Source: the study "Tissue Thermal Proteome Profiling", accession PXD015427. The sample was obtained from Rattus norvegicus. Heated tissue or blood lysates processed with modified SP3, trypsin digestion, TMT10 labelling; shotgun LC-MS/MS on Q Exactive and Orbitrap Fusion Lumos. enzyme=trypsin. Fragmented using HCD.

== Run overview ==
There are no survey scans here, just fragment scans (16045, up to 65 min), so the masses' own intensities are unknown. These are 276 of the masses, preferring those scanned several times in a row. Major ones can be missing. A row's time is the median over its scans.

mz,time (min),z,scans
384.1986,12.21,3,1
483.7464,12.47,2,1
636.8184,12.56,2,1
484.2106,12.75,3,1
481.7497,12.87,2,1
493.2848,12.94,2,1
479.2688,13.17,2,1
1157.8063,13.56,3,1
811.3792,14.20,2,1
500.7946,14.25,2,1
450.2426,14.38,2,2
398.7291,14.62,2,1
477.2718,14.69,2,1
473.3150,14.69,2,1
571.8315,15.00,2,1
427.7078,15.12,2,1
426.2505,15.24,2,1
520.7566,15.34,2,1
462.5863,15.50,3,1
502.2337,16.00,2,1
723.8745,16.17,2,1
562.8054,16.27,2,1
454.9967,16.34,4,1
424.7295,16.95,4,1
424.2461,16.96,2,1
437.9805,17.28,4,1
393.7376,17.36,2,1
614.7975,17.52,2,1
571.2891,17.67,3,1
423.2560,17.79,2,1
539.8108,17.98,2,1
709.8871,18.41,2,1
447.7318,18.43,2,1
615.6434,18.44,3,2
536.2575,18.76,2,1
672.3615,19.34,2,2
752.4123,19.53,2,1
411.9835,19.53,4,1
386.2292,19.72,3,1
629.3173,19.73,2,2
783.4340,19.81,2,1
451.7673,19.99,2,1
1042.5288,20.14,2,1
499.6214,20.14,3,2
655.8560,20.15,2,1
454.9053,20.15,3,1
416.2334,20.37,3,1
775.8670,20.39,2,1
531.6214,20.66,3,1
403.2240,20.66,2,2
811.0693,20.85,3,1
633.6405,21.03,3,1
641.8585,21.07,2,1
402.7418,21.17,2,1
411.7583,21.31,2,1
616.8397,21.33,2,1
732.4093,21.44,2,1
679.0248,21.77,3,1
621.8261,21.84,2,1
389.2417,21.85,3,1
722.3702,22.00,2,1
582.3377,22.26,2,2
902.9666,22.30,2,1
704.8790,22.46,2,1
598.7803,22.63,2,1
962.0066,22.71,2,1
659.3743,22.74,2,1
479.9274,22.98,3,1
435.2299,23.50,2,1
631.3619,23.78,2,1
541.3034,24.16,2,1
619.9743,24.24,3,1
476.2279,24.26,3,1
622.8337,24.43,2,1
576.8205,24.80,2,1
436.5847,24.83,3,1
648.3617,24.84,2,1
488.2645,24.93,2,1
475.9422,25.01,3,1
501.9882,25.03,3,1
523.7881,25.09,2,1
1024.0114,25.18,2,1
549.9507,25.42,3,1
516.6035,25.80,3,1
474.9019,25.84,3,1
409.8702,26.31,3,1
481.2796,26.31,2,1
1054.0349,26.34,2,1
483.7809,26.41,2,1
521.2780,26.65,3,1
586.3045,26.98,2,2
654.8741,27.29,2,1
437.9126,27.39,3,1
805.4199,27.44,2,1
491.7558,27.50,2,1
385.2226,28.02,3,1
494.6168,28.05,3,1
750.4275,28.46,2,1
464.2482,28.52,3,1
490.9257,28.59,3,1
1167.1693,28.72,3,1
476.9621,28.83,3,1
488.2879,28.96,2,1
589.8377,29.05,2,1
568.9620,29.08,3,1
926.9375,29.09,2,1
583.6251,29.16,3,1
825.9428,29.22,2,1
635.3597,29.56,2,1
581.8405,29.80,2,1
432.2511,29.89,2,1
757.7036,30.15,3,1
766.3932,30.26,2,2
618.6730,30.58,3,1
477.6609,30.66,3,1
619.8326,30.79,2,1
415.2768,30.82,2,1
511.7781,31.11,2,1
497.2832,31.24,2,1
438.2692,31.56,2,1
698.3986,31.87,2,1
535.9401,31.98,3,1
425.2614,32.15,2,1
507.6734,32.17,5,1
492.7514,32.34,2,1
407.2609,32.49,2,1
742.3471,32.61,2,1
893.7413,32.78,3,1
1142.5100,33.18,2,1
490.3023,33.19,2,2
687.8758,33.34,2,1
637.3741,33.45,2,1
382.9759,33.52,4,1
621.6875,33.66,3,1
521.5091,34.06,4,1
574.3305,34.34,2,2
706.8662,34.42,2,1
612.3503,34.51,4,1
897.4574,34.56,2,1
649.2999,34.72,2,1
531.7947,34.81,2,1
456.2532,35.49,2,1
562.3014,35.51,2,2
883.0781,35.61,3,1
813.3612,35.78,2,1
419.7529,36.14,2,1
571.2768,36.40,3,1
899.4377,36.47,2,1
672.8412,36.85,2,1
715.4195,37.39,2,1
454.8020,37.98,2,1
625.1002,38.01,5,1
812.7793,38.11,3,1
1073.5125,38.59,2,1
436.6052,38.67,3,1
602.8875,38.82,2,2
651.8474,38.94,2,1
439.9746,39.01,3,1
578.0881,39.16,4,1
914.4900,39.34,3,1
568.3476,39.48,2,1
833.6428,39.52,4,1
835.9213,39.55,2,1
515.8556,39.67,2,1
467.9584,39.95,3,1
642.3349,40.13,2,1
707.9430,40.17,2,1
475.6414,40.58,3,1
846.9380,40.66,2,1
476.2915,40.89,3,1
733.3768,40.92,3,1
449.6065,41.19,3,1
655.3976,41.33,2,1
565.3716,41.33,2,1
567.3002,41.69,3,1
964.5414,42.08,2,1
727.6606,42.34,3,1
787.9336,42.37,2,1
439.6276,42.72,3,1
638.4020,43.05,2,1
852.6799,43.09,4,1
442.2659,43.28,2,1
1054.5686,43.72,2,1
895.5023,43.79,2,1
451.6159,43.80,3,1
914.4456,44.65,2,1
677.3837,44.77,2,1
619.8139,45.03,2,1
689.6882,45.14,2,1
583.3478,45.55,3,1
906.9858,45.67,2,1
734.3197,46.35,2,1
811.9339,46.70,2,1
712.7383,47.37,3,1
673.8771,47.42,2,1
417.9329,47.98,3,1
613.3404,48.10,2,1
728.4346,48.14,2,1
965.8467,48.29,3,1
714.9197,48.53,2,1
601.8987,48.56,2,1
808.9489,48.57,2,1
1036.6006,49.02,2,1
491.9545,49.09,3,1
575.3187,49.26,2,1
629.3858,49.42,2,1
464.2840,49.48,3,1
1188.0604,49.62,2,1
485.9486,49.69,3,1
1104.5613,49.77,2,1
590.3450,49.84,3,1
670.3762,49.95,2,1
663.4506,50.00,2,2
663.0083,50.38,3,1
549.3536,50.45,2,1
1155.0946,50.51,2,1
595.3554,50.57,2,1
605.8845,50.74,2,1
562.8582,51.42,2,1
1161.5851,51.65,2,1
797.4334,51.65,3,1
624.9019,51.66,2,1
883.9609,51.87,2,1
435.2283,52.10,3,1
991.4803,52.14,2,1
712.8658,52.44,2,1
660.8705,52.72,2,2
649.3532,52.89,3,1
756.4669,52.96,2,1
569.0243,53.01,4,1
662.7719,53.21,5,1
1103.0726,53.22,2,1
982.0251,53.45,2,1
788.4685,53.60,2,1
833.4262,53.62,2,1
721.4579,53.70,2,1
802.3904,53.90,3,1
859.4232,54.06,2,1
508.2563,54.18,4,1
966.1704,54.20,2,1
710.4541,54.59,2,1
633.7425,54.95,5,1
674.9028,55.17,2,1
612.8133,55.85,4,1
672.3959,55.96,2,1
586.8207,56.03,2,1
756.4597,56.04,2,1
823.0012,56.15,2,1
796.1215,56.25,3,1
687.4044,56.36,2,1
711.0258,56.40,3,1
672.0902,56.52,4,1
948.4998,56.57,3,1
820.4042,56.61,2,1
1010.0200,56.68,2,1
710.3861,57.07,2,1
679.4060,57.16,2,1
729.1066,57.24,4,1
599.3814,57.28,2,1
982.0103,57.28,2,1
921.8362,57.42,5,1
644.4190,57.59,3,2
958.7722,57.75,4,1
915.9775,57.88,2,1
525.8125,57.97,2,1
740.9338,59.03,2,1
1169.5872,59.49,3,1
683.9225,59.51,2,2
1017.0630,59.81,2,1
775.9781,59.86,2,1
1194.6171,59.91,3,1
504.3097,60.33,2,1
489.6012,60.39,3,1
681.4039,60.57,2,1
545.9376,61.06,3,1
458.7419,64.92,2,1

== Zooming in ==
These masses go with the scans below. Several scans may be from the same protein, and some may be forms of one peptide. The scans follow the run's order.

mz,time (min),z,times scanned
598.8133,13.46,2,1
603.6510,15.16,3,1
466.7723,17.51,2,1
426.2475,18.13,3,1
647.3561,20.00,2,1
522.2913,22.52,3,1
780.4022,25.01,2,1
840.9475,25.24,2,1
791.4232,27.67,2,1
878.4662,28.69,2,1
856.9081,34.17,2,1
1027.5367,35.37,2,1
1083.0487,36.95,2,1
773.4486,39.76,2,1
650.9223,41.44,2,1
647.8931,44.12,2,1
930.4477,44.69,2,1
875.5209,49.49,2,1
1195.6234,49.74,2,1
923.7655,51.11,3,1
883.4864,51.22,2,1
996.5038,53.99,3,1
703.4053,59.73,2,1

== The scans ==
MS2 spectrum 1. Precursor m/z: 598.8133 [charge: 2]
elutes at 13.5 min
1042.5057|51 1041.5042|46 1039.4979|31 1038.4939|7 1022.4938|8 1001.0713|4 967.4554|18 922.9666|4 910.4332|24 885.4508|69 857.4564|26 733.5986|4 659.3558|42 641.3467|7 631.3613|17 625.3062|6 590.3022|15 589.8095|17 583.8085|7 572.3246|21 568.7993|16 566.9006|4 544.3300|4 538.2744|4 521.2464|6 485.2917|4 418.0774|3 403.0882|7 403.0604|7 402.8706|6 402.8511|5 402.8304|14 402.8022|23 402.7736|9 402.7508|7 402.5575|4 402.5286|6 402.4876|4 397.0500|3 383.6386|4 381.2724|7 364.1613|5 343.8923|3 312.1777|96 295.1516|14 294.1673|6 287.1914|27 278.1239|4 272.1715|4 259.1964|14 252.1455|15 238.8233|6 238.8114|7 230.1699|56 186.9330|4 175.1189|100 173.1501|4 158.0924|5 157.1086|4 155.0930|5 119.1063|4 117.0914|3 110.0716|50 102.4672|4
Proposed sequence: [+229.1629]-GPTSSPEHR
Estimated confidence: 98%
Fragment assignments:
175.12	y(1)
312.18	y(2)
885.45	b(7)
230.17	intact tag
110.07	immonium H
659.36	b(5)
287.19	b(1)
857.46	a(7)
910.43	y(8)
572.32	b(4)
631.36	a(5)
589.81	precursor-18^2
590.30	precursor-17^2
259.20	a(1)
295.15	y(2)-17
641.35	b(5)-18
625.31	y(5)
294.17	y(2)-18
521.25	y(4)-17
364.16	int(PEH)
158.09	y(1)-17
485.29	b(3)
544.33	a(4)
538.27	y(4)
157.11	y(1)-18

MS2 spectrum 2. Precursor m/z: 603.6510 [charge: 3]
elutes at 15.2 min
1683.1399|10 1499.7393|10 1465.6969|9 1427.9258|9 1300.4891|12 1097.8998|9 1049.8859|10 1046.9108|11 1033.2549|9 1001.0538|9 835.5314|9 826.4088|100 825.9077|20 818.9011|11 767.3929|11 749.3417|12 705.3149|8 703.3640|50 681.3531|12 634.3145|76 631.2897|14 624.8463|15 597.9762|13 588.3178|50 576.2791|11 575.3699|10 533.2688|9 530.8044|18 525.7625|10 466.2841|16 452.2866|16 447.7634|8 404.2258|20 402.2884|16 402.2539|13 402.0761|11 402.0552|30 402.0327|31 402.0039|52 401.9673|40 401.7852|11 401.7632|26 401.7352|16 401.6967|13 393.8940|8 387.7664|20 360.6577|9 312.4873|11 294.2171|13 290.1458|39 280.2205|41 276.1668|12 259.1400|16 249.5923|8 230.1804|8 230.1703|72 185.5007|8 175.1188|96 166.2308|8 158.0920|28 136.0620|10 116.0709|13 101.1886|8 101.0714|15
Proposed sequence: [+229.1629]-K[+229.1629]SQEEDTEQTR
Estimated confidence: 99%
Fragment assignments:
175.12	y(1)
634.31	y(5)
230.17	intact tag
588.32	b(6)^2
703.36	b(8)^2
158.09	y(1)-17
401.76	b(3)^2
404.23	y(3)
530.80	b(5)^2
259.14	y(2)-17
466.28	b(4)^2
101.07	immonium Q
597.98	precursor-17^3
294.22	b(1)^2
276.17	y(2)
749.34	y(6)
767.39	b(9)^2
533.27	y(4)

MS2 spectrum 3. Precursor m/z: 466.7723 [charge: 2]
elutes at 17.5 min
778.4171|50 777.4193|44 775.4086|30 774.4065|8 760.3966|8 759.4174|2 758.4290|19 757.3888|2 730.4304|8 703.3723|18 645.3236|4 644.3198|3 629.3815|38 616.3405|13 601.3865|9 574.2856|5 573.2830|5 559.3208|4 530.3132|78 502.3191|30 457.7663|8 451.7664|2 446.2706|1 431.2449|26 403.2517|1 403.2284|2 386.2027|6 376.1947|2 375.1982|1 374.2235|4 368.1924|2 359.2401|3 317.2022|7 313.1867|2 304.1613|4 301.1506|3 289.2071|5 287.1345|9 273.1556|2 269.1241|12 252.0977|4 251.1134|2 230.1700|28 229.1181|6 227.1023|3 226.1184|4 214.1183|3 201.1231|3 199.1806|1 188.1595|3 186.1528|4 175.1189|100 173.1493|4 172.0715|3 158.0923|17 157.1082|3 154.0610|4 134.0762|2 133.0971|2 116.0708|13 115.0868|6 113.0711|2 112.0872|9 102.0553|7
Proposed sequence: [+229.1629]-SGGVVER
Estimated confidence: 98%
Fragment assignments:
175.12	y(1)
530.31	b(4)
629.38	b(5)
502.32	a(4)
230.17	intact tag
431.24	b(3)
758.43	b(6)
158.09	y(1)-17
616.34	y(6)
287.13	y(2)-17
112.09	immonium R-17
601.39	a(5)
730.43	a(6)
457.77	precursor-18^2
102.06	immonium E
317.20	b(1)
386.20	y(3)-17
229.12	int(VE)
289.21	a(1)
374.22	b(2)
559.32	y(5)
304.16	y(2)
214.12	int(GGV)
201.12	int(VE-28)
157.11	y(1)-18
403.23	y(3)
313.19	int(GGVV)
403.25	a(3)

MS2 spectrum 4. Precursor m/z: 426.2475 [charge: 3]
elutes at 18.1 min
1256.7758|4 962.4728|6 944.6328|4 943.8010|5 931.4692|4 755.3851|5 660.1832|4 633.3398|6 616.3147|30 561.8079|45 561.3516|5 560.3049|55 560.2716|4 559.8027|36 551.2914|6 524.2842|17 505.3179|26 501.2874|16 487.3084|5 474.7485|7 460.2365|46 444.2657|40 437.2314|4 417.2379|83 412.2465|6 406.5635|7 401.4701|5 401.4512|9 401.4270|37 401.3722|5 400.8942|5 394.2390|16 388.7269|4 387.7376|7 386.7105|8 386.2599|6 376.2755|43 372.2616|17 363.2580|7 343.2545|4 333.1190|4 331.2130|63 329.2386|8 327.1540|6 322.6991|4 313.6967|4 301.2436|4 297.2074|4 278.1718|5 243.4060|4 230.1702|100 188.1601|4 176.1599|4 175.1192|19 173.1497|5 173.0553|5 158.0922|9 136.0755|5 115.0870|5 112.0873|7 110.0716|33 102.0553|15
Proposed sequence: [+229.1629]-VDGDREK[+229.1629]
Estimated confidence: 99%
Fragment assignments:
230.17	intact tag
417.24	y(5)^2
331.21	y(3)^2
376.28	y(1)
444.27	b(2)
616.31	b(4)
505.32	y(2)
501.29	b(3)
102.06	immonium E
329.24	b(1)
386.71	b(5)^2
474.75	y(6)^2
112.09	immonium R-17
755.39	b(5)-17
487.31	y(2)-18
931.47	y(6)-17
388.73	y(4)^2
322.70	y(3)-17^2
301.24	a(1)

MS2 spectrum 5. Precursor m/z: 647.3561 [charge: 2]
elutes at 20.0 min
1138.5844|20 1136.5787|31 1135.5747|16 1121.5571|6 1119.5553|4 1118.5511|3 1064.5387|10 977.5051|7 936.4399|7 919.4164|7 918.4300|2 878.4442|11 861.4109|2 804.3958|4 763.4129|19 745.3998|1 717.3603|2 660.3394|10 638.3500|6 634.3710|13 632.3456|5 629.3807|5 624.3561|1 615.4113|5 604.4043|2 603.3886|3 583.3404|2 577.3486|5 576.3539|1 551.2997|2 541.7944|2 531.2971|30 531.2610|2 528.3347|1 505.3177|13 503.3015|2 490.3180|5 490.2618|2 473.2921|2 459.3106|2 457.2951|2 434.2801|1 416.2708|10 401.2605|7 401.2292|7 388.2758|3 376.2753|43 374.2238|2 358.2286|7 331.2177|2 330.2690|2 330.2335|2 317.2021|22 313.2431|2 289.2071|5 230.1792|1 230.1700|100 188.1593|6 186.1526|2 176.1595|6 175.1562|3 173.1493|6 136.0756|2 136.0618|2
Proposed sequence: [+229.1629]-SVDEGSNK[+229.1629]
Estimated confidence: 99%
Fragment assignments:
230.17	intact tag
376.28	y(1)
531.30	b(3)
317.20	b(1)
763.41	y(5)
634.37	y(4)
878.44	y(6)
416.27	b(2)
660.34	b(4)
977.51	y(7)
638.35	precursor-18^2
490.32	y(2)
577.35	y(3)
289.21	a(1)
632.35	a(4)
804.40	b(6)
388.28	a(2)
473.29	y(2)-17
918.43	b(7)
717.36	b(5)
503.30	a(3)
861.41	y(6)-17
745.40	y(5)-18

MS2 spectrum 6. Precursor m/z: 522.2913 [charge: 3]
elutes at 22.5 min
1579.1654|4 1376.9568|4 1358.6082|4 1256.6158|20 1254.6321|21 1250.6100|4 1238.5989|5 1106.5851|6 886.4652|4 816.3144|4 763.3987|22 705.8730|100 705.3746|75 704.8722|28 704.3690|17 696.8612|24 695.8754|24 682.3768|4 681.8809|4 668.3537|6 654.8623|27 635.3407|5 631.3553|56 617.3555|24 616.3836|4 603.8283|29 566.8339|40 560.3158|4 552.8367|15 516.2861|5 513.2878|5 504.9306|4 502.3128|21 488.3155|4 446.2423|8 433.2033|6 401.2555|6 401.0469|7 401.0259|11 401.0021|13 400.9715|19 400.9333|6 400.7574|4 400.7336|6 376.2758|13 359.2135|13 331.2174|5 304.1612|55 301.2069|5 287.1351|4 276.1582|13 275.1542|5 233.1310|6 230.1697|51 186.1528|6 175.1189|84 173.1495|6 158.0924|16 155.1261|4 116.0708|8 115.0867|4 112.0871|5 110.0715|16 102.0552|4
Proposed sequence: [+229.1629]-ESLSK[+229.1629]EEER
Estimated confidence: 98%
Fragment assignments:
175.12	y(1)
631.36	b(7)^2
304.16	y(2)
230.17	intact tag
566.83	b(6)^2
603.83	y(8)^2
695.88	b(8)^2
502.31	b(5)^2
158.09	y(1)-17
359.21	b(1)
446.24	b(2)
433.20	y(3)
331.22	a(1)
112.09	immonium R-17
516.29	precursor-18^3
287.14	y(2)-17
102.06	immonium E
560.32	y(7)^2

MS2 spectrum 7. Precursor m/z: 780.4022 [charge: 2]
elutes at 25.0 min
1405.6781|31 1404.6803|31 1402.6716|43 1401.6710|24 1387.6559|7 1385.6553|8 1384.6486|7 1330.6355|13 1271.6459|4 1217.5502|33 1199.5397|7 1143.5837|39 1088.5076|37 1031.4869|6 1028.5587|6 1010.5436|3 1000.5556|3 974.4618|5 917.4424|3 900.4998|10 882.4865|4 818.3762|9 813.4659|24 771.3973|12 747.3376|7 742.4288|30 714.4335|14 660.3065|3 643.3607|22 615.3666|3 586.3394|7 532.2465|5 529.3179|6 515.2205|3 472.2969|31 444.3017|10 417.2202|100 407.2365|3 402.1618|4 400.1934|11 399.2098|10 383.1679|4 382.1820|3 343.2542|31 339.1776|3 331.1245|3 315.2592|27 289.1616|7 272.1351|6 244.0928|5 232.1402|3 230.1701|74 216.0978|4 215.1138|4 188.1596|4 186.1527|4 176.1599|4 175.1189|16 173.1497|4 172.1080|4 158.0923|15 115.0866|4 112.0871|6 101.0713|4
Proposed sequence: [+229.1629]-LEGGGVASQDQGGR
Estimated confidence: 99%
Fragment assignments:
417.22	y(4)
230.17	intact tag
1143.58	b(10)
1088.51	y(12)
1217.55	y(13)
343.25	b(1)
472.30	b(2)
742.43	b(6)
315.26	a(1)
813.47	b(7)
643.36	b(5)
175.12	y(1)
158.09	y(1)-17
714.43	a(6)
771.40	precursor-18^2
400.19	y(4)-17
900.50	b(8)
399.21	y(4)-18
444.30	a(2)
818.38	y(8)
747.34	y(7)
586.34	b(4)
289.16	y(3)
1199.54	y(13)-18
1028.56	b(9)
272.14	y(3)-17
112.09	immonium R-17
529.32	b(3)
1031.49	y(11)
532.25	y(5)
974.46	y(10)
244.09	int(QD)
882.49	b(8)-18
215.11	y(2)-17
216.10	int(SQ)
101.07	immonium Q
402.16	int(ASQD)
1271.65	b(11)
515.22	y(5)-17
1000.56	a(9)
232.14	y(2)
331.12	int(SQD)
917.44	y(9)
1010.54	b(9)-18
615.37	a(5)
660.31	y(6)

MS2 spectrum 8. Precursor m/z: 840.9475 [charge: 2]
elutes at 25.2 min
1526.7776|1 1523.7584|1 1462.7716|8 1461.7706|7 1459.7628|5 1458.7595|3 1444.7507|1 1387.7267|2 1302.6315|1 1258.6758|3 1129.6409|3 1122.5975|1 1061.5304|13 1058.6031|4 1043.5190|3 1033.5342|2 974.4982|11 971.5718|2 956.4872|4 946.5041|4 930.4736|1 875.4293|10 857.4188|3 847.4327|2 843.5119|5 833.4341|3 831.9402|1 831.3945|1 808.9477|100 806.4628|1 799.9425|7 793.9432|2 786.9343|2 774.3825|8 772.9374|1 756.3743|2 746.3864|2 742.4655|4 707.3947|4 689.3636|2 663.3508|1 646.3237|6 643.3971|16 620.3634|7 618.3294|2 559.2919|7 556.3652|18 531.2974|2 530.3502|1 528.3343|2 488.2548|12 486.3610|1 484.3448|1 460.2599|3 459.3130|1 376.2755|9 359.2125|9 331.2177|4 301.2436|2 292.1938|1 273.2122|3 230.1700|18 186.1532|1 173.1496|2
Proposed sequence: [+229.1629]-EEASQTVSPM[+15.9949]K[+229.1629]
Estimated confidence: 99%
Fragment assignments:
808.95	precursor-64^2
556.37	y(3)-64
230.17	intact tag
643.40	y(4)-64
1061.53	b(8)
488.25	b(2)
974.50	b(7)
875.43	b(6)
359.21	b(1)
376.28	y(1)
774.38	b(5)
559.29	b(3)
620.36	y(3)
646.32	b(4)
843.51	y(6)-64
707.39	y(4)
742.47	y(5)-64
331.22	a(1)
946.50	a(7)
956.49	b(7)-18
1058.60	y(8)-64
857.42	b(6)-18
1258.68	y(10)-64
1129.64	y(9)-64
1043.52	b(8)-18
460.26	a(2)
618.33	a(4)
746.39	a(5)
1033.53	a(8)
531.30	a(3)
756.37	b(5)-18
847.43	a(6)
971.57	y(7)-64
831.94	precursor-18^2
459.31	y(2)-64
1122.60	y(8)
806.46	y(5)

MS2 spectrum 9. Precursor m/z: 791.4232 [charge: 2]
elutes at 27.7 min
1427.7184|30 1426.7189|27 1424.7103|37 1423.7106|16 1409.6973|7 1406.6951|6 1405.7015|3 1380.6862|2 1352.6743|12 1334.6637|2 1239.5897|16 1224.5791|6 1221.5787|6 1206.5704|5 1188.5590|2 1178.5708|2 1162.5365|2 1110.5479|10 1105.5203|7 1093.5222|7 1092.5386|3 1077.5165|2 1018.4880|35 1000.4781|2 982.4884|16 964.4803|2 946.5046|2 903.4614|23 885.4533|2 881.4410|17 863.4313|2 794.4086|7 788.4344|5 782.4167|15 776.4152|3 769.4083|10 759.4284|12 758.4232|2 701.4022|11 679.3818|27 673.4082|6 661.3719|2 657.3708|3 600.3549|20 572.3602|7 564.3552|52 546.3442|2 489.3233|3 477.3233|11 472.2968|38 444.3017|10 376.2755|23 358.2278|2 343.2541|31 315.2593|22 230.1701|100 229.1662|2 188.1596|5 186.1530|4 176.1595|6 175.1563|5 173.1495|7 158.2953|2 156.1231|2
Proposed sequence: [+229.1629]-LEQTSDDSTK[+229.1629]
Estimated confidence: 99%
Fragment assignments:
230.17	intact tag
564.36	y(3)
472.30	b(2)
1018.49	b(7)
343.25	b(1)
679.38	y(4)
376.28	y(1)
903.46	b(6)
315.26	a(1)
600.35	b(3)
881.44	y(6)
982.49	y(7)
1239.59	y(9)
782.42	precursor-18^2
701.40	b(4)
477.32	y(2)
444.30	a(2)
1110.55	y(8)
1093.52	y(8)-17
572.36	a(3)
1105.52	b(8)
794.41	y(5)
673.41	a(4)
1221.58	y(9)-18
1206.57	b(9)
788.43	b(5)
1092.54	y(8)-18
1178.57	a(9)
1188.56	b(9)-18
964.48	y(7)-18
1000.48	b(7)-18
546.34	y(3)-18
661.37	y(4)-18
885.45	b(6)-18
863.43	y(6)-18

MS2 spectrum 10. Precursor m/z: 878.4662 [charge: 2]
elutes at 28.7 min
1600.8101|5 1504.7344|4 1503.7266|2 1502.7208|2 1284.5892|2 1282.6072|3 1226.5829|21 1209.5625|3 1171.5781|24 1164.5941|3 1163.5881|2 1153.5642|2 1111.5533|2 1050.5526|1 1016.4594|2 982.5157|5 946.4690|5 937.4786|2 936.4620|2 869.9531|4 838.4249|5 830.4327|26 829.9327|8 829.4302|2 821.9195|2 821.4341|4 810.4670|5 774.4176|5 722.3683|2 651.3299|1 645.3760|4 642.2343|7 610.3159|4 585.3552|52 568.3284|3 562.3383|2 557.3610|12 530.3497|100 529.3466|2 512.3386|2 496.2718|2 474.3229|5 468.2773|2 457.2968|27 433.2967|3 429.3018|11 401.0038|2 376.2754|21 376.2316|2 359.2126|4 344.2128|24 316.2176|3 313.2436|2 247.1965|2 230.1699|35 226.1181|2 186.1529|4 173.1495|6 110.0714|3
Proposed sequence: [+229.1629]-NLQPQGDEDPGK[+229.1629]
Estimated confidence: 99%
Fragment assignments:
530.35	y(3)
585.36	b(3)
230.17	intact tag
457.30	b(2)
1171.58	y(9)
344.21	b(1)
1226.58	b(9)
376.28	y(1)
557.36	a(3)
429.30	a(2)
642.23	int(PQGDED)
774.42	y(5)
982.52	b(7)
810.47	b(5)
946.47	y(7)
869.95	precursor-17^2
645.38	y(4)
316.22	a(1)
568.33	b(3)-17
433.30	y(2)
1209.56	b(9)-17
1282.61	y(10)-17
226.12	int(QP)
1111.55	b(8)
512.34	y(3)-18
1153.56	y(9)-18

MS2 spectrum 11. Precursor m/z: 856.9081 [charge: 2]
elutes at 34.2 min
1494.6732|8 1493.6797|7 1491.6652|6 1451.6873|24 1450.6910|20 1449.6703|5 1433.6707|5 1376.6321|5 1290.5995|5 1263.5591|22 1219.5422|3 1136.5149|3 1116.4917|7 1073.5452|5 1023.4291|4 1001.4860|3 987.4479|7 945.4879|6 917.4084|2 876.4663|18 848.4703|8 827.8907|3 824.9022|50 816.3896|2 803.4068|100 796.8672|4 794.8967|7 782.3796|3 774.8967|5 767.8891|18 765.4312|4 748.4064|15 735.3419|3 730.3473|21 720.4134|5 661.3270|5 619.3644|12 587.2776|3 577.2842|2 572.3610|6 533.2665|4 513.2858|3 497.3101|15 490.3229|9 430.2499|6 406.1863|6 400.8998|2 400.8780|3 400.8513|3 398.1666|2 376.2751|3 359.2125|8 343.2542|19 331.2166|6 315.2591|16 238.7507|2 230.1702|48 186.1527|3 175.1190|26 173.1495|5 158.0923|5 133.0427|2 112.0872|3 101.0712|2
Proposed sequence: [+229.1629]-EAM[+15.9949]IQC[+57.0215]SLEAC[+57.0215]R
Estimated confidence: 90%
Fragment assignments:
824.90	precursor-64^2
230.17	intact tag
175.12	y(1)
359.21	b(1)
331.22	a(1)
430.25	b(2)
406.19	y(3)
1290.60	b(9)-17
158.09	y(1)-17
1023.43	y(8)
513.29	b(3)-64
112.09	immonium R-17
1136.51	y(9)
735.34	y(6)
1001.49	b(7)-64
101.07	immonium Q
133.04	immonium C(cam)
577.28	b(3)

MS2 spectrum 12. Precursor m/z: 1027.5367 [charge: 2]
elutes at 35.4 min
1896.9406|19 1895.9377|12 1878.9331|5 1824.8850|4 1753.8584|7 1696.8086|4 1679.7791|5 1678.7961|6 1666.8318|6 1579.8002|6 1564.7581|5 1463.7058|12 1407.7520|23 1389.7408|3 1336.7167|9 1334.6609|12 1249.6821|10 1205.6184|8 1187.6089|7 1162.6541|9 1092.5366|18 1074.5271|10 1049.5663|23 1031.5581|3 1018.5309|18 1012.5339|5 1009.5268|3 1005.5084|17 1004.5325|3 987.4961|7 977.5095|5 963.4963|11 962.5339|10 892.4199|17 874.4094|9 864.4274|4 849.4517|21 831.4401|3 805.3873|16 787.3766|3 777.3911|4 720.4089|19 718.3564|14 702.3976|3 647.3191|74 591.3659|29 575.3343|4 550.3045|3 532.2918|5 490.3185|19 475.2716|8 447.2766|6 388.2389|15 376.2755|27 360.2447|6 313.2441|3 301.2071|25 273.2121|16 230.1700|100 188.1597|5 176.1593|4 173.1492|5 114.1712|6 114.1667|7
Proposed sequence: [+229.1629]-ASSGDASSLSIEETNK[+229.1629]
Estimated confidence: 99%
Fragment assignments:
230.17	intact tag
647.32	b(5)
591.37	y(3)
376.28	y(1)
301.21	b(1)
1407.75	y(11)
1049.57	y(7)
849.45	y(5)
720.41	y(4)
490.32	y(2)
1018.53	precursor-18^2
1092.54	b(10)
892.42	b(8)
1005.51	b(9)
273.21	a(1)
805.39	b(7)
388.24	b(2)
718.36	b(6)
1334.66	b(12)
1463.71	b(13)
1249.68	y(9)
1074.53	b(10)-18
962.53	y(6)
874.41	b(8)-18
1336.72	y(10)
1162.65	y(8)
475.27	b(3)
1205.62	b(11)
1187.61	b(11)-18
1753.86	y(15)
987.50	b(9)-18
1666.83	y(14)
447.28	a(3)
1579.80	y(13)
1678.80	b(15)
360.24	a(2)
977.51	a(9)
1564.76	b(14)
532.29	b(4)
864.43	a(8)
777.39	a(7)
1389.74	y(11)-18
1031.56	y(7)-18
787.38	b(7)-18
702.40	y(4)-18
831.44	y(5)-18

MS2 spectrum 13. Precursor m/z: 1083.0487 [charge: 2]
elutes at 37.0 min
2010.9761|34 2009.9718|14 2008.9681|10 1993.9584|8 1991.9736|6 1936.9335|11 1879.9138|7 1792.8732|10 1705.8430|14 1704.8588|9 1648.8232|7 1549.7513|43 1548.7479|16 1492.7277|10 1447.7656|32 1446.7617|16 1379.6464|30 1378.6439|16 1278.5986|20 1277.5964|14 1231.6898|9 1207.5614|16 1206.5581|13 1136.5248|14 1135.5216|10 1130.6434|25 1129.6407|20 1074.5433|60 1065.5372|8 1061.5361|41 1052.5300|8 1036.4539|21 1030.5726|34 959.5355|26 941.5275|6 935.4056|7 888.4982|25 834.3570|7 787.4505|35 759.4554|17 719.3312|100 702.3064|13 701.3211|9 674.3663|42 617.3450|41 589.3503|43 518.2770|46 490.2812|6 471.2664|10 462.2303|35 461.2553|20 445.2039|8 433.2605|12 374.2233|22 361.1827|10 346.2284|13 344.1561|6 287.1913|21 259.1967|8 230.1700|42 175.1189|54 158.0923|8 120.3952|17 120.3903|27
Proposed sequence: [+229.1629]-GSSGVGLTAAVTTDQETGER
Estimated confidence: 99%
Fragment assignments:
719.33	y(6)
1074.54	precursor-17^2
175.12	y(1)
518.28	b(4)
589.35	a(5)
230.17	intact tag
674.37	b(6)
617.35	b(5)
462.23	y(4)
787.45	b(7)
1030.57	b(10)
959.54	b(9)
888.50	b(8)
1130.64	b(11) isotope
374.22	b(2)
287.19	b(1)
1036.45	y(9)
1129.64	b(11)
1278.60	y(12) isotope
461.26	b(3)
759.46	a(7)
1548.75	y(15)
1207.56	y(11) isotope
1446.76	b(14)
1378.64	y(13)
1277.60	y(12)
1136.52	y(10) isotope
1206.56	y(11)
702.31	y(6)-17
346.23	a(2)
433.26	a(3)
1135.52	y(10)
361.18	y(3)
701.32	y(6)-18
259.20	a(1)
158.09	y(1)-17
445.20	y(4)-17
834.36	y(7)
935.41	y(8)
344.16	y(3)-17
941.53	b(9)-18
490.28	a(4)

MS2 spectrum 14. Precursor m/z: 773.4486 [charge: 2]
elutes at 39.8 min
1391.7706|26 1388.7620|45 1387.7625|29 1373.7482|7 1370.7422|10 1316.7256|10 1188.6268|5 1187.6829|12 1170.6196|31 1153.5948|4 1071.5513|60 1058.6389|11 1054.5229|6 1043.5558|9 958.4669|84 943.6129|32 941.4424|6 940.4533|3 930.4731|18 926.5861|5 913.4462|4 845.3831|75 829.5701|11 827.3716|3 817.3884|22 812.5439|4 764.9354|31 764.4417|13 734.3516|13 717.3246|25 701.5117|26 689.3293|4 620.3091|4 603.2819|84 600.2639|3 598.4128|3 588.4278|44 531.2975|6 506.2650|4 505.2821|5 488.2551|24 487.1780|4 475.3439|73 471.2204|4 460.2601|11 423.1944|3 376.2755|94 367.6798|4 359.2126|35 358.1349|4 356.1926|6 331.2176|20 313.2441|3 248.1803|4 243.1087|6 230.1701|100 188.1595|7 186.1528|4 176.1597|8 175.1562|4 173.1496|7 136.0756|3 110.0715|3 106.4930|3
Proposed sequence: [+229.1629]-EEDNQLIVK[+229.1629]
Estimated confidence: 99%
Fragment assignments:
230.17	intact tag
376.28	y(1)
603.28	b(3)
958.47	b(6)
845.38	b(5)
475.34	y(2)
1071.55	b(7)
588.43	y(3)
359.21	b(1)
943.61	y(6)
764.94	precursor-17^2
1170.62	b(8)
701.51	y(4)
717.32	b(4)
488.26	b(2)
817.39	a(5)
331.22	a(1)
930.47	a(6)
764.44	precursor-18^2
1187.68	y(8)
460.26	a(2)
829.57	y(5)
1058.64	y(7)
1043.56	a(7)
941.44	b(6)-17
1054.52	b(7)-17
243.11	int(NQ)
356.19	int(NQL)
926.59	y(6)-17
812.54	y(5)-17
358.13	int(DNQ)
689.33	a(4)
1153.59	b(8)-17
487.18	int(EDNQ)
471.22	int(DNQL)
940.45	b(6)-18
827.37	b(5)-18

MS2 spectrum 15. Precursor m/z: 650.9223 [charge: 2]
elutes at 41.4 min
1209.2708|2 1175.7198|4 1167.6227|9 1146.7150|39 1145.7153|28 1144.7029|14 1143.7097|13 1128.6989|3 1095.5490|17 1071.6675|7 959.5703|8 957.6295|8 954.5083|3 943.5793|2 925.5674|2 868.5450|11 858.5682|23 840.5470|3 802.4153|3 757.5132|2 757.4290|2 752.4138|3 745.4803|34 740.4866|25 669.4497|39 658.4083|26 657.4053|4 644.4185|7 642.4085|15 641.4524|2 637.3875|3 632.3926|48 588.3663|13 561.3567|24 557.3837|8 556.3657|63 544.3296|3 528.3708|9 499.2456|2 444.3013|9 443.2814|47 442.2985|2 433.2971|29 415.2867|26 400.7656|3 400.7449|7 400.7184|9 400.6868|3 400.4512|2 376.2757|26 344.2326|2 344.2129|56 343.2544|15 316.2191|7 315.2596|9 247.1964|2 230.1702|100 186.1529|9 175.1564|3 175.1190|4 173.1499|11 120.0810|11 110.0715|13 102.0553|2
Proposed sequence: [+229.1629]-NVLLAQGK[+229.1629]
Estimated confidence: 99%
Fragment assignments:
230.17	intact tag
556.37	b(3)
344.21	b(1)
632.39	y(4)
443.28	b(2)
669.45	b(4)
745.48	y(5)
433.30	y(2)
376.28	y(1)
415.29	a(2)
740.49	b(5)
561.36	y(3)
858.57	y(6)
642.41	precursor-17^2
868.55	b(6)
528.37	a(3)
957.63	y(7)
316.22	a(1)
840.55	a(6)
544.33	y(3)-17
925.57	b(7)
641.45	a(4)

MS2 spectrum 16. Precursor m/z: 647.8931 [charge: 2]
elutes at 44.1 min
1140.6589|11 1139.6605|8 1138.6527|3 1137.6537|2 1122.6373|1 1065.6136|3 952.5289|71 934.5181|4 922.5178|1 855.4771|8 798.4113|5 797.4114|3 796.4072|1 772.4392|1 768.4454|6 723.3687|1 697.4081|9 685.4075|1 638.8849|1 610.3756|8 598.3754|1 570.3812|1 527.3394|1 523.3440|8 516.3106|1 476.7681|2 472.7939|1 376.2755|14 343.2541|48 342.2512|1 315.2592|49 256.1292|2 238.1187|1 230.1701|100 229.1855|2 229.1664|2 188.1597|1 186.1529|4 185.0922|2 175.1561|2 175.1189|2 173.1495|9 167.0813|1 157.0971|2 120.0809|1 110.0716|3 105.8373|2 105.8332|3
Proposed sequence: [+229.1629]-IPSASSFK[+229.1629]
Estimated confidence: 99%
Fragment assignments:
230.17	intact tag
952.53	y(7)
315.26	a(1)
343.25	b(1)
376.28	y(1)
697.41	y(4)
523.34	y(2)
855.48	y(6)
610.38	y(3)
768.45	y(5)
934.52	y(7)-18
476.77	y(7)^2
185.09	int(PS)
157.10	int(PS-28)
256.13	int(PSA)
527.34	b(3)
167.08	int(PS-18)
238.12	int(PSA-18)
685.41	b(5)
772.44	b(6)
570.38	a(4)
120.08	immonium F
598.38	b(4)
638.88	precursor-18^2

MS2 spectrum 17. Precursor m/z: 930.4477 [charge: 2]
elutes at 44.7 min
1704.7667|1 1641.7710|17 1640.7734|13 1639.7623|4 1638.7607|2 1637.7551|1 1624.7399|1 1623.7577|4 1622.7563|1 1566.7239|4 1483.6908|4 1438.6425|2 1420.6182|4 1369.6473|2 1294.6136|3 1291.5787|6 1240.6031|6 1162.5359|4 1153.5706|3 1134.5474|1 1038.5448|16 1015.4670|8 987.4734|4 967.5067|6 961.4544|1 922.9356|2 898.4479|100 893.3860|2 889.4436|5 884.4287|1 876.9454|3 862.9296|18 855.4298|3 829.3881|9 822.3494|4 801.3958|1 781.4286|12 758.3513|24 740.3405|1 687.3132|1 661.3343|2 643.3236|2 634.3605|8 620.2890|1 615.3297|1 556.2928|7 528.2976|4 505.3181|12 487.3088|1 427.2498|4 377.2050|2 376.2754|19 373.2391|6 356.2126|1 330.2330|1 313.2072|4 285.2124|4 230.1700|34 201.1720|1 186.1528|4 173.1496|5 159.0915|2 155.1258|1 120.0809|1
Proposed sequence: [+229.1629]-M[+15.9949]NESDAWFEEK[+229.1629]
Estimated confidence: 99%
Fragment assignments:
898.45	precursor-64^2
230.17	intact tag
758.35	b(5)-64
376.28	y(1)
1038.54	y(6)
505.32	y(2)
781.43	y(4)
829.39	b(6)-64
634.36	y(3)
1015.47	b(7)-64
556.29	b(3)-64
1240.60	y(8)
967.51	y(5)
1291.58	b(9)-64
1483.69	y(10)
1420.62	b(10)-64
1162.54	b(8)-64
427.25	b(2)-64
822.35	b(5)
1153.57	y(7)
377.21	b(1)
1369.65	y(9)
643.32	b(4)-64
159.09	immonium W
893.39	b(6)
620.29	b(3)
487.31	y(2)-18
120.08	immonium F

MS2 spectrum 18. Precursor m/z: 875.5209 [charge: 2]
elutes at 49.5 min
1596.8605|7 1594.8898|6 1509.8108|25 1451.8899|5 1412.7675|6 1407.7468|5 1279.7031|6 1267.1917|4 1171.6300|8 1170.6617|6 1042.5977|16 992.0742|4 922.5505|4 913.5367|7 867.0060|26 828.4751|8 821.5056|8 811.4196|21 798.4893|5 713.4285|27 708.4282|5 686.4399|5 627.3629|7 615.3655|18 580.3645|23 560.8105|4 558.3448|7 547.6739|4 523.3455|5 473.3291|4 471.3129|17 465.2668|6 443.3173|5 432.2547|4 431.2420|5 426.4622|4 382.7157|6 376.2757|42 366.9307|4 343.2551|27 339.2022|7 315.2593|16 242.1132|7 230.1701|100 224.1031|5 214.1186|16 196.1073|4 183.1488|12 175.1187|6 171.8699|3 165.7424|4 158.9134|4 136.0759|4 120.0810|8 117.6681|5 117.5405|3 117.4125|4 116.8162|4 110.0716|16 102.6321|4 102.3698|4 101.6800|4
Proposed sequence: [+229.1629]-LQSGVNTLQGFK[+229.1629]
Estimated confidence: 99%
Fragment assignments:
230.17	intact tag
376.28	y(1)
343.26	b(1)
867.01	precursor-17^2
580.36	y(3)
615.37	b(4)
471.31	b(2)
1042.60	b(8)
315.26	a(1)
828.48	b(6)
821.51	y(5)
120.08	immonium F
558.34	b(3)
1279.70	y(10)
1170.66	b(9)
523.35	y(2)
708.43	y(4)
443.32	a(2)
922.55	y(6)

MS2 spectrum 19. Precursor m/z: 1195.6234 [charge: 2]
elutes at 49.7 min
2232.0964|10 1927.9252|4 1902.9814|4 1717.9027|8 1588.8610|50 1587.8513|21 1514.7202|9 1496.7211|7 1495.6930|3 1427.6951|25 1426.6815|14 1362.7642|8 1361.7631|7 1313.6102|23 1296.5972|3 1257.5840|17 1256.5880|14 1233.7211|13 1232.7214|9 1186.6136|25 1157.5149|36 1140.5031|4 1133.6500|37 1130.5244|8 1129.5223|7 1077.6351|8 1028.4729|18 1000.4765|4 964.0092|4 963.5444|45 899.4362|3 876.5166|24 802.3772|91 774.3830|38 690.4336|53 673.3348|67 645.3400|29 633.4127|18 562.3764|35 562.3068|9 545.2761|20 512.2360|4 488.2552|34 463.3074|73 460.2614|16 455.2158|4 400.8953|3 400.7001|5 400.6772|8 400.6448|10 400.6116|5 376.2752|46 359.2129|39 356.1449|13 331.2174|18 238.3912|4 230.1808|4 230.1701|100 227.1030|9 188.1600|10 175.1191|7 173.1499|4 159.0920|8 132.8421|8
Proposed sequence: [+229.1629]-EEGQEPEEVGISWGAVSK[+229.1629] at M+1
Estimated confidence: 99%
Fragment assignments:
230.17	intact tag
802.38	b(5)
463.31	y(2)
673.33	b(4)
690.43	y(5)
1588.86	y(13) isotope
376.28	y(1)
963.54	y(7)
359.21	b(1)
774.38	a(5)
1133.65	y(9)
1157.51	b(8)
562.38	y(3)
488.26	b(2)
645.34	a(4)
1427.70	b(11) isotope
1186.61	precursor-17^2
876.52	y(6)
1313.61	b(10)
1587.85	y(13)
545.28	b(3)
331.22	a(1)
633.41	y(4)
1028.47	b(7)
1257.58	b(9) isotope
460.26	a(2)
1426.68	b(11)
1256.59	b(9)
356.14	int(EPE)
1233.72	y(10) isotope
227.10	int(EP)
1232.72	y(10)
159.09	immonium W
1130.52	a(8) isotope
1362.76	y(11) isotope
1129.52	a(8)
1361.76	y(11)
455.22	int(PEEV)
512.24	int(PEEVG)
1000.48	a(7)
899.44	b(6)

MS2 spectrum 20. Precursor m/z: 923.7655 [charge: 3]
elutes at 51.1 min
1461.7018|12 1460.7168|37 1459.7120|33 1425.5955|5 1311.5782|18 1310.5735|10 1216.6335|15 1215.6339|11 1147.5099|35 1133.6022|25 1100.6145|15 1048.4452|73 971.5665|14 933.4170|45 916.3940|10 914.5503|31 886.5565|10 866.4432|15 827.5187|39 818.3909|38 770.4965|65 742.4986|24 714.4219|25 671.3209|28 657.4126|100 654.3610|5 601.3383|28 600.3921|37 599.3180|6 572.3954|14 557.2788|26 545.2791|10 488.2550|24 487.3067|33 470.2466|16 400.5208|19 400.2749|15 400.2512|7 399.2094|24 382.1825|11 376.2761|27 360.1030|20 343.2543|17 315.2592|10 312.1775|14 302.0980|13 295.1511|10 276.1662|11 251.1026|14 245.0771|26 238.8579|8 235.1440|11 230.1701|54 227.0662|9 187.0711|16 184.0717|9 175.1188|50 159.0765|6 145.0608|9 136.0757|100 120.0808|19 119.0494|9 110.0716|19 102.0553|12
Proposed sequence: [+229.1629]-IGSLGLGSGEDEDYVDDFNSASHR
Estimated confidence: 99%
Fragment assignments:
136.08	immonium Y
657.41	b(5)
1048.45	y(9)
770.50	b(6)
230.17	intact tag
175.12	y(1)
933.42	y(8)
827.52	b(7)
818.39	y(7)
1460.72	b(13) isotope
600.39	b(4)
1147.51	y(10)
487.31	b(3)
1459.71	b(13)
914.55	b(8)
671.32	y(6)
557.28	y(5)
245.08	int(ED)
742.50	a(6)
399.21	y(3)
360.10	int(DED)
110.07	immonium H
120.08	immonium F
343.25	b(1)
187.07	int(GE)
470.25	y(4)
1216.63	b(11) isotope
1100.61	b(10)
400.27	b(2)
312.18	y(2)
971.57	b(9)
572.40	a(4)
302.10	int(GED)
102.06	immonium E
382.18	y(3)-17
1215.63	b(11)
295.15	y(2)-17
1310.57	y(11)
916.39	y(8)-17
886.56	a(8)
315.26	a(1)
145.06	int(GS)
227.07	int(ED-18)
159.08	int(SA)
1425.60	y(12)

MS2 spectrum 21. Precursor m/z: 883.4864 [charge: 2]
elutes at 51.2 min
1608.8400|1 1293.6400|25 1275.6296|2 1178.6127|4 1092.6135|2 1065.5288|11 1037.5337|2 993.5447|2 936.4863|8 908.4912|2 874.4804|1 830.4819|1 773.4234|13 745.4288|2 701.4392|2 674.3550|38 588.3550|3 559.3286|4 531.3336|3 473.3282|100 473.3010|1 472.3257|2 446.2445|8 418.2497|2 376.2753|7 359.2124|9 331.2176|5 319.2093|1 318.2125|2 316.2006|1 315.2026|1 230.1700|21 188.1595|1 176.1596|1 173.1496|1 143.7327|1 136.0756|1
Proposed sequence: [+229.1629]-ESLDVYELDPK[+229.1629]
Estimated confidence: 99%
Fragment assignments:
473.33	y(2)
674.36	b(4)
1293.64	b(9)
230.17	intact tag
773.42	b(5)
1065.53	b(7)
359.21	b(1)
446.24	b(2)
936.49	b(6)
376.28	y(1)
331.22	a(1)
559.33	b(3)
1178.61	b(8)
531.33	a(3)
588.36	y(3)
993.54	y(6)
745.43	a(5)
908.49	a(6)
1037.53	a(7)
1092.61	y(7)
1275.63	b(9)-18
418.25	a(2)
701.44	y(4)
830.48	y(5)
136.08	immonium Y
874.48	precursor-18^2

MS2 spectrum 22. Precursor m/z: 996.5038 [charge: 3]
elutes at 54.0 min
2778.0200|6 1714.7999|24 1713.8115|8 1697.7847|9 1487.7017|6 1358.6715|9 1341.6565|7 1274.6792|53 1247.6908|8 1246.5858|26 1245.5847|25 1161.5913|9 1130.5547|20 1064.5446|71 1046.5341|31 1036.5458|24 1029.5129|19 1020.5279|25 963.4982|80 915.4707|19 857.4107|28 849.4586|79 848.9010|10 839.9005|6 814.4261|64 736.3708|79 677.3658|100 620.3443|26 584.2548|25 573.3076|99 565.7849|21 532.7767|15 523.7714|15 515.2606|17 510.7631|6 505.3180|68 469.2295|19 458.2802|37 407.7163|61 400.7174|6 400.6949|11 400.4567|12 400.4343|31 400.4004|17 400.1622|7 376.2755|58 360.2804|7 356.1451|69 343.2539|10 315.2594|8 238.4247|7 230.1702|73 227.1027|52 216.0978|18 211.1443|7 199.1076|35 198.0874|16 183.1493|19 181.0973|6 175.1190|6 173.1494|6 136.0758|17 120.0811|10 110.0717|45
Proposed sequence: [+229.1629]-LDDYLNTPLPEEIDTNTHGDEK[+229.1629]
Estimated confidence: 99%
Fragment assignments:
677.37	y(4)
573.31	b(3)
963.50	b(6)
849.46	b(5)
736.37	b(4)
230.17	intact tag
1064.54	b(7)
356.15	int(PEE)
505.32	y(2)
814.43	y(5)
407.72	y(5)^2
376.28	y(1)
1274.68	b(9)
227.10	int(PE)
110.07	immonium H
458.28	b(2)
199.11	int(TP)
1046.53	b(7)-18
857.41	y(13)^2
620.34	y(3)
1246.59	y(9) isotope
584.25	int(PEEID)
1245.58	y(9)
1036.55	a(7)
565.78	y(8)^2
1130.55	y(8)
1029.51	y(7)
183.15	int(PL-28)
469.23	int(LPEE)
915.47	y(6)
216.10	int(NT)
136.08	immonium Y
515.26	y(7)^2
198.09	int(NT-18)
343.25	b(1)
848.90	y(13)-17^2
1358.67	y(10)
1161.59	b(8)
1713.81	y(13)
315.26	a(1)
211.14	int(PL)
1341.66	y(10)-17
181.10	int(TP-18)

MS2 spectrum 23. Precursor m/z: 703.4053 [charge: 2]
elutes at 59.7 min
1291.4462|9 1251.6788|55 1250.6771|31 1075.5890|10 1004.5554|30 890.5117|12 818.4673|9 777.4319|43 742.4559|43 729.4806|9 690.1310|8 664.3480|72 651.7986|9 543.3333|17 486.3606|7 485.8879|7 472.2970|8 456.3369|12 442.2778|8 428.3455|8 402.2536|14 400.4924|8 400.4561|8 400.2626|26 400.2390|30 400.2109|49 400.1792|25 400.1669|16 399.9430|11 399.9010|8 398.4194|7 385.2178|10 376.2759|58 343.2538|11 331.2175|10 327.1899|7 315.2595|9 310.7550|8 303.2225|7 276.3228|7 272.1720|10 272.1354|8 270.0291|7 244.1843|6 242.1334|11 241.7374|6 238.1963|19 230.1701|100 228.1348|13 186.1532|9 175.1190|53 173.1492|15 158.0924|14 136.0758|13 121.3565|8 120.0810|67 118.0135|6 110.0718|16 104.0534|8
Proposed sequence: [+229.1629]-TAFDLLNLNR
Estimated confidence: 99%
Fragment assignments:
230.17	intact tag
664.35	b(4)
120.08	immonium F
175.12	y(1)
777.43	b(5)
742.46	y(6)
1004.56	b(7)
402.25	b(2)
158.09	y(1)-17
890.51	b(6)
1075.59	y(9)
385.22	y(3)-17
331.22	b(1)
272.14	y(2)-17
303.22	a(1)

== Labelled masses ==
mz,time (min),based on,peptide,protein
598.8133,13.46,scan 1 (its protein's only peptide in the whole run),[+229.1629]-GPTSSPEHR,HCLS1-binding protein 3 (A6HAL7) (rests on one peptide)
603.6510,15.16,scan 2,[+229.1629]-K[+229.1629]SQEEDTEQTR,Mcm3
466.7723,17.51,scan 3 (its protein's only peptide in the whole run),[+229.1629]-SGGVVER,Clp1 (rests on one peptide)
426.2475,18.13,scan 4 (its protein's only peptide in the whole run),[+229.1629]-VDGDREK[+229.1629],Rbbp6 (rests on one peptide)
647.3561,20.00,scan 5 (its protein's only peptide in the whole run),[+229.1629]-SVDEGSNK[+229.1629],Mycbp2 (rests on one peptide)
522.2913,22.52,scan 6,[+229.1629]-ESLSK[+229.1629]EEER,Abcb7
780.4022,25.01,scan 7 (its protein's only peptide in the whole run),[+229.1629]-LEGGGVASQDQGGR,Safb2 (rests on one peptide)
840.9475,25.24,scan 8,[+229.1629]-EEASQTVSPM[+15.9949]K[+229.1629],Pml
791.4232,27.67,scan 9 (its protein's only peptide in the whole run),[+229.1629]-LEQTSDDSTK[+229.1629],Nt5e (rests on one peptide)
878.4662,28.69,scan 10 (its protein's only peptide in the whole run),[+229.1629]-NLQPQGDEDPGK[+229.1629],Tbc1d9b (rests on one peptide)
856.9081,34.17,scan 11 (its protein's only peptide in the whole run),[+229.1629]-EAM[+15.9949]IQC[+57.0215]SLEAC[+57.0215]R,Slc4a1ap (rests on one peptide)
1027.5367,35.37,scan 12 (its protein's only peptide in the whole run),[+229.1629]-ASSGDASSLSIEETNK[+229.1629],Sart1 (rests on one peptide)
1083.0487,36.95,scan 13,[+229.1629]-GSSGVGLTAAVTTDQETGER,Mcm3
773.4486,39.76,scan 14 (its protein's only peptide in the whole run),[+229.1629]-EEDNQLIVK[+229.1629],Cd82 (rests on one peptide)
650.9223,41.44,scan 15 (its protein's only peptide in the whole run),[+229.1629]-NVLLAQGK[+229.1629],Pdgfra (rests on one peptide)
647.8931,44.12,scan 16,[+229.1629]-IPSASSFK[+229.1629],Pml
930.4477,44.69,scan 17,[+229.1629]-M[+15.9949]NESDAWFEEK[+229.1629],Snx2
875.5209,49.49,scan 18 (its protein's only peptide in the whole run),[+229.1629]-LQSGVNTLQGFK[+229.1629],Brd7 (rests on one peptide)
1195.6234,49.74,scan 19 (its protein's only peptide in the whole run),[+229.1629]-EEGQEPEEVGISWGAVSK[+229.1629] at M+1,Safb2 (rests on one peptide)
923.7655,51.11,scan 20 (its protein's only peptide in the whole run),[+229.1629]-IGSLGLGSGEDEDYVDDFNSASHR,Cep43 (rests on one peptide)
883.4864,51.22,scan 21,[+229.1629]-ESLDVYELDPK[+229.1629],Asah1
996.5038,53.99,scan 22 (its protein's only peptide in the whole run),[+229.1629]-LDDYLNTPLPEEIDTNTHGDEK[+229.1629],Clic5 (rests on one peptide)
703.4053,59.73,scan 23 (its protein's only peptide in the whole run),[+229.1629]-TAFDLLNLNR,Ints6 (rests on one peptide)

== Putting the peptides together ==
- Scans 2 and 13: 2 peptides of DNA replication licensing factor MCM3 (Mcm3, D3ZFP4). These scans cover residues 372-391 and 680-690 of its 813 residues.
- Scans 7 and 19: 2 peptides of Scaffold attachment factor B2 (Safb2, A0A8I6AJV7). These scans cover residues 61-78 and 965-978 of its 992 residues.
- Scans 8 and 16: 2 peptides of PML nuclear body scaffold (Pml, F1M589). These scans cover residues 520-530 and 771-778 of its 934 residues.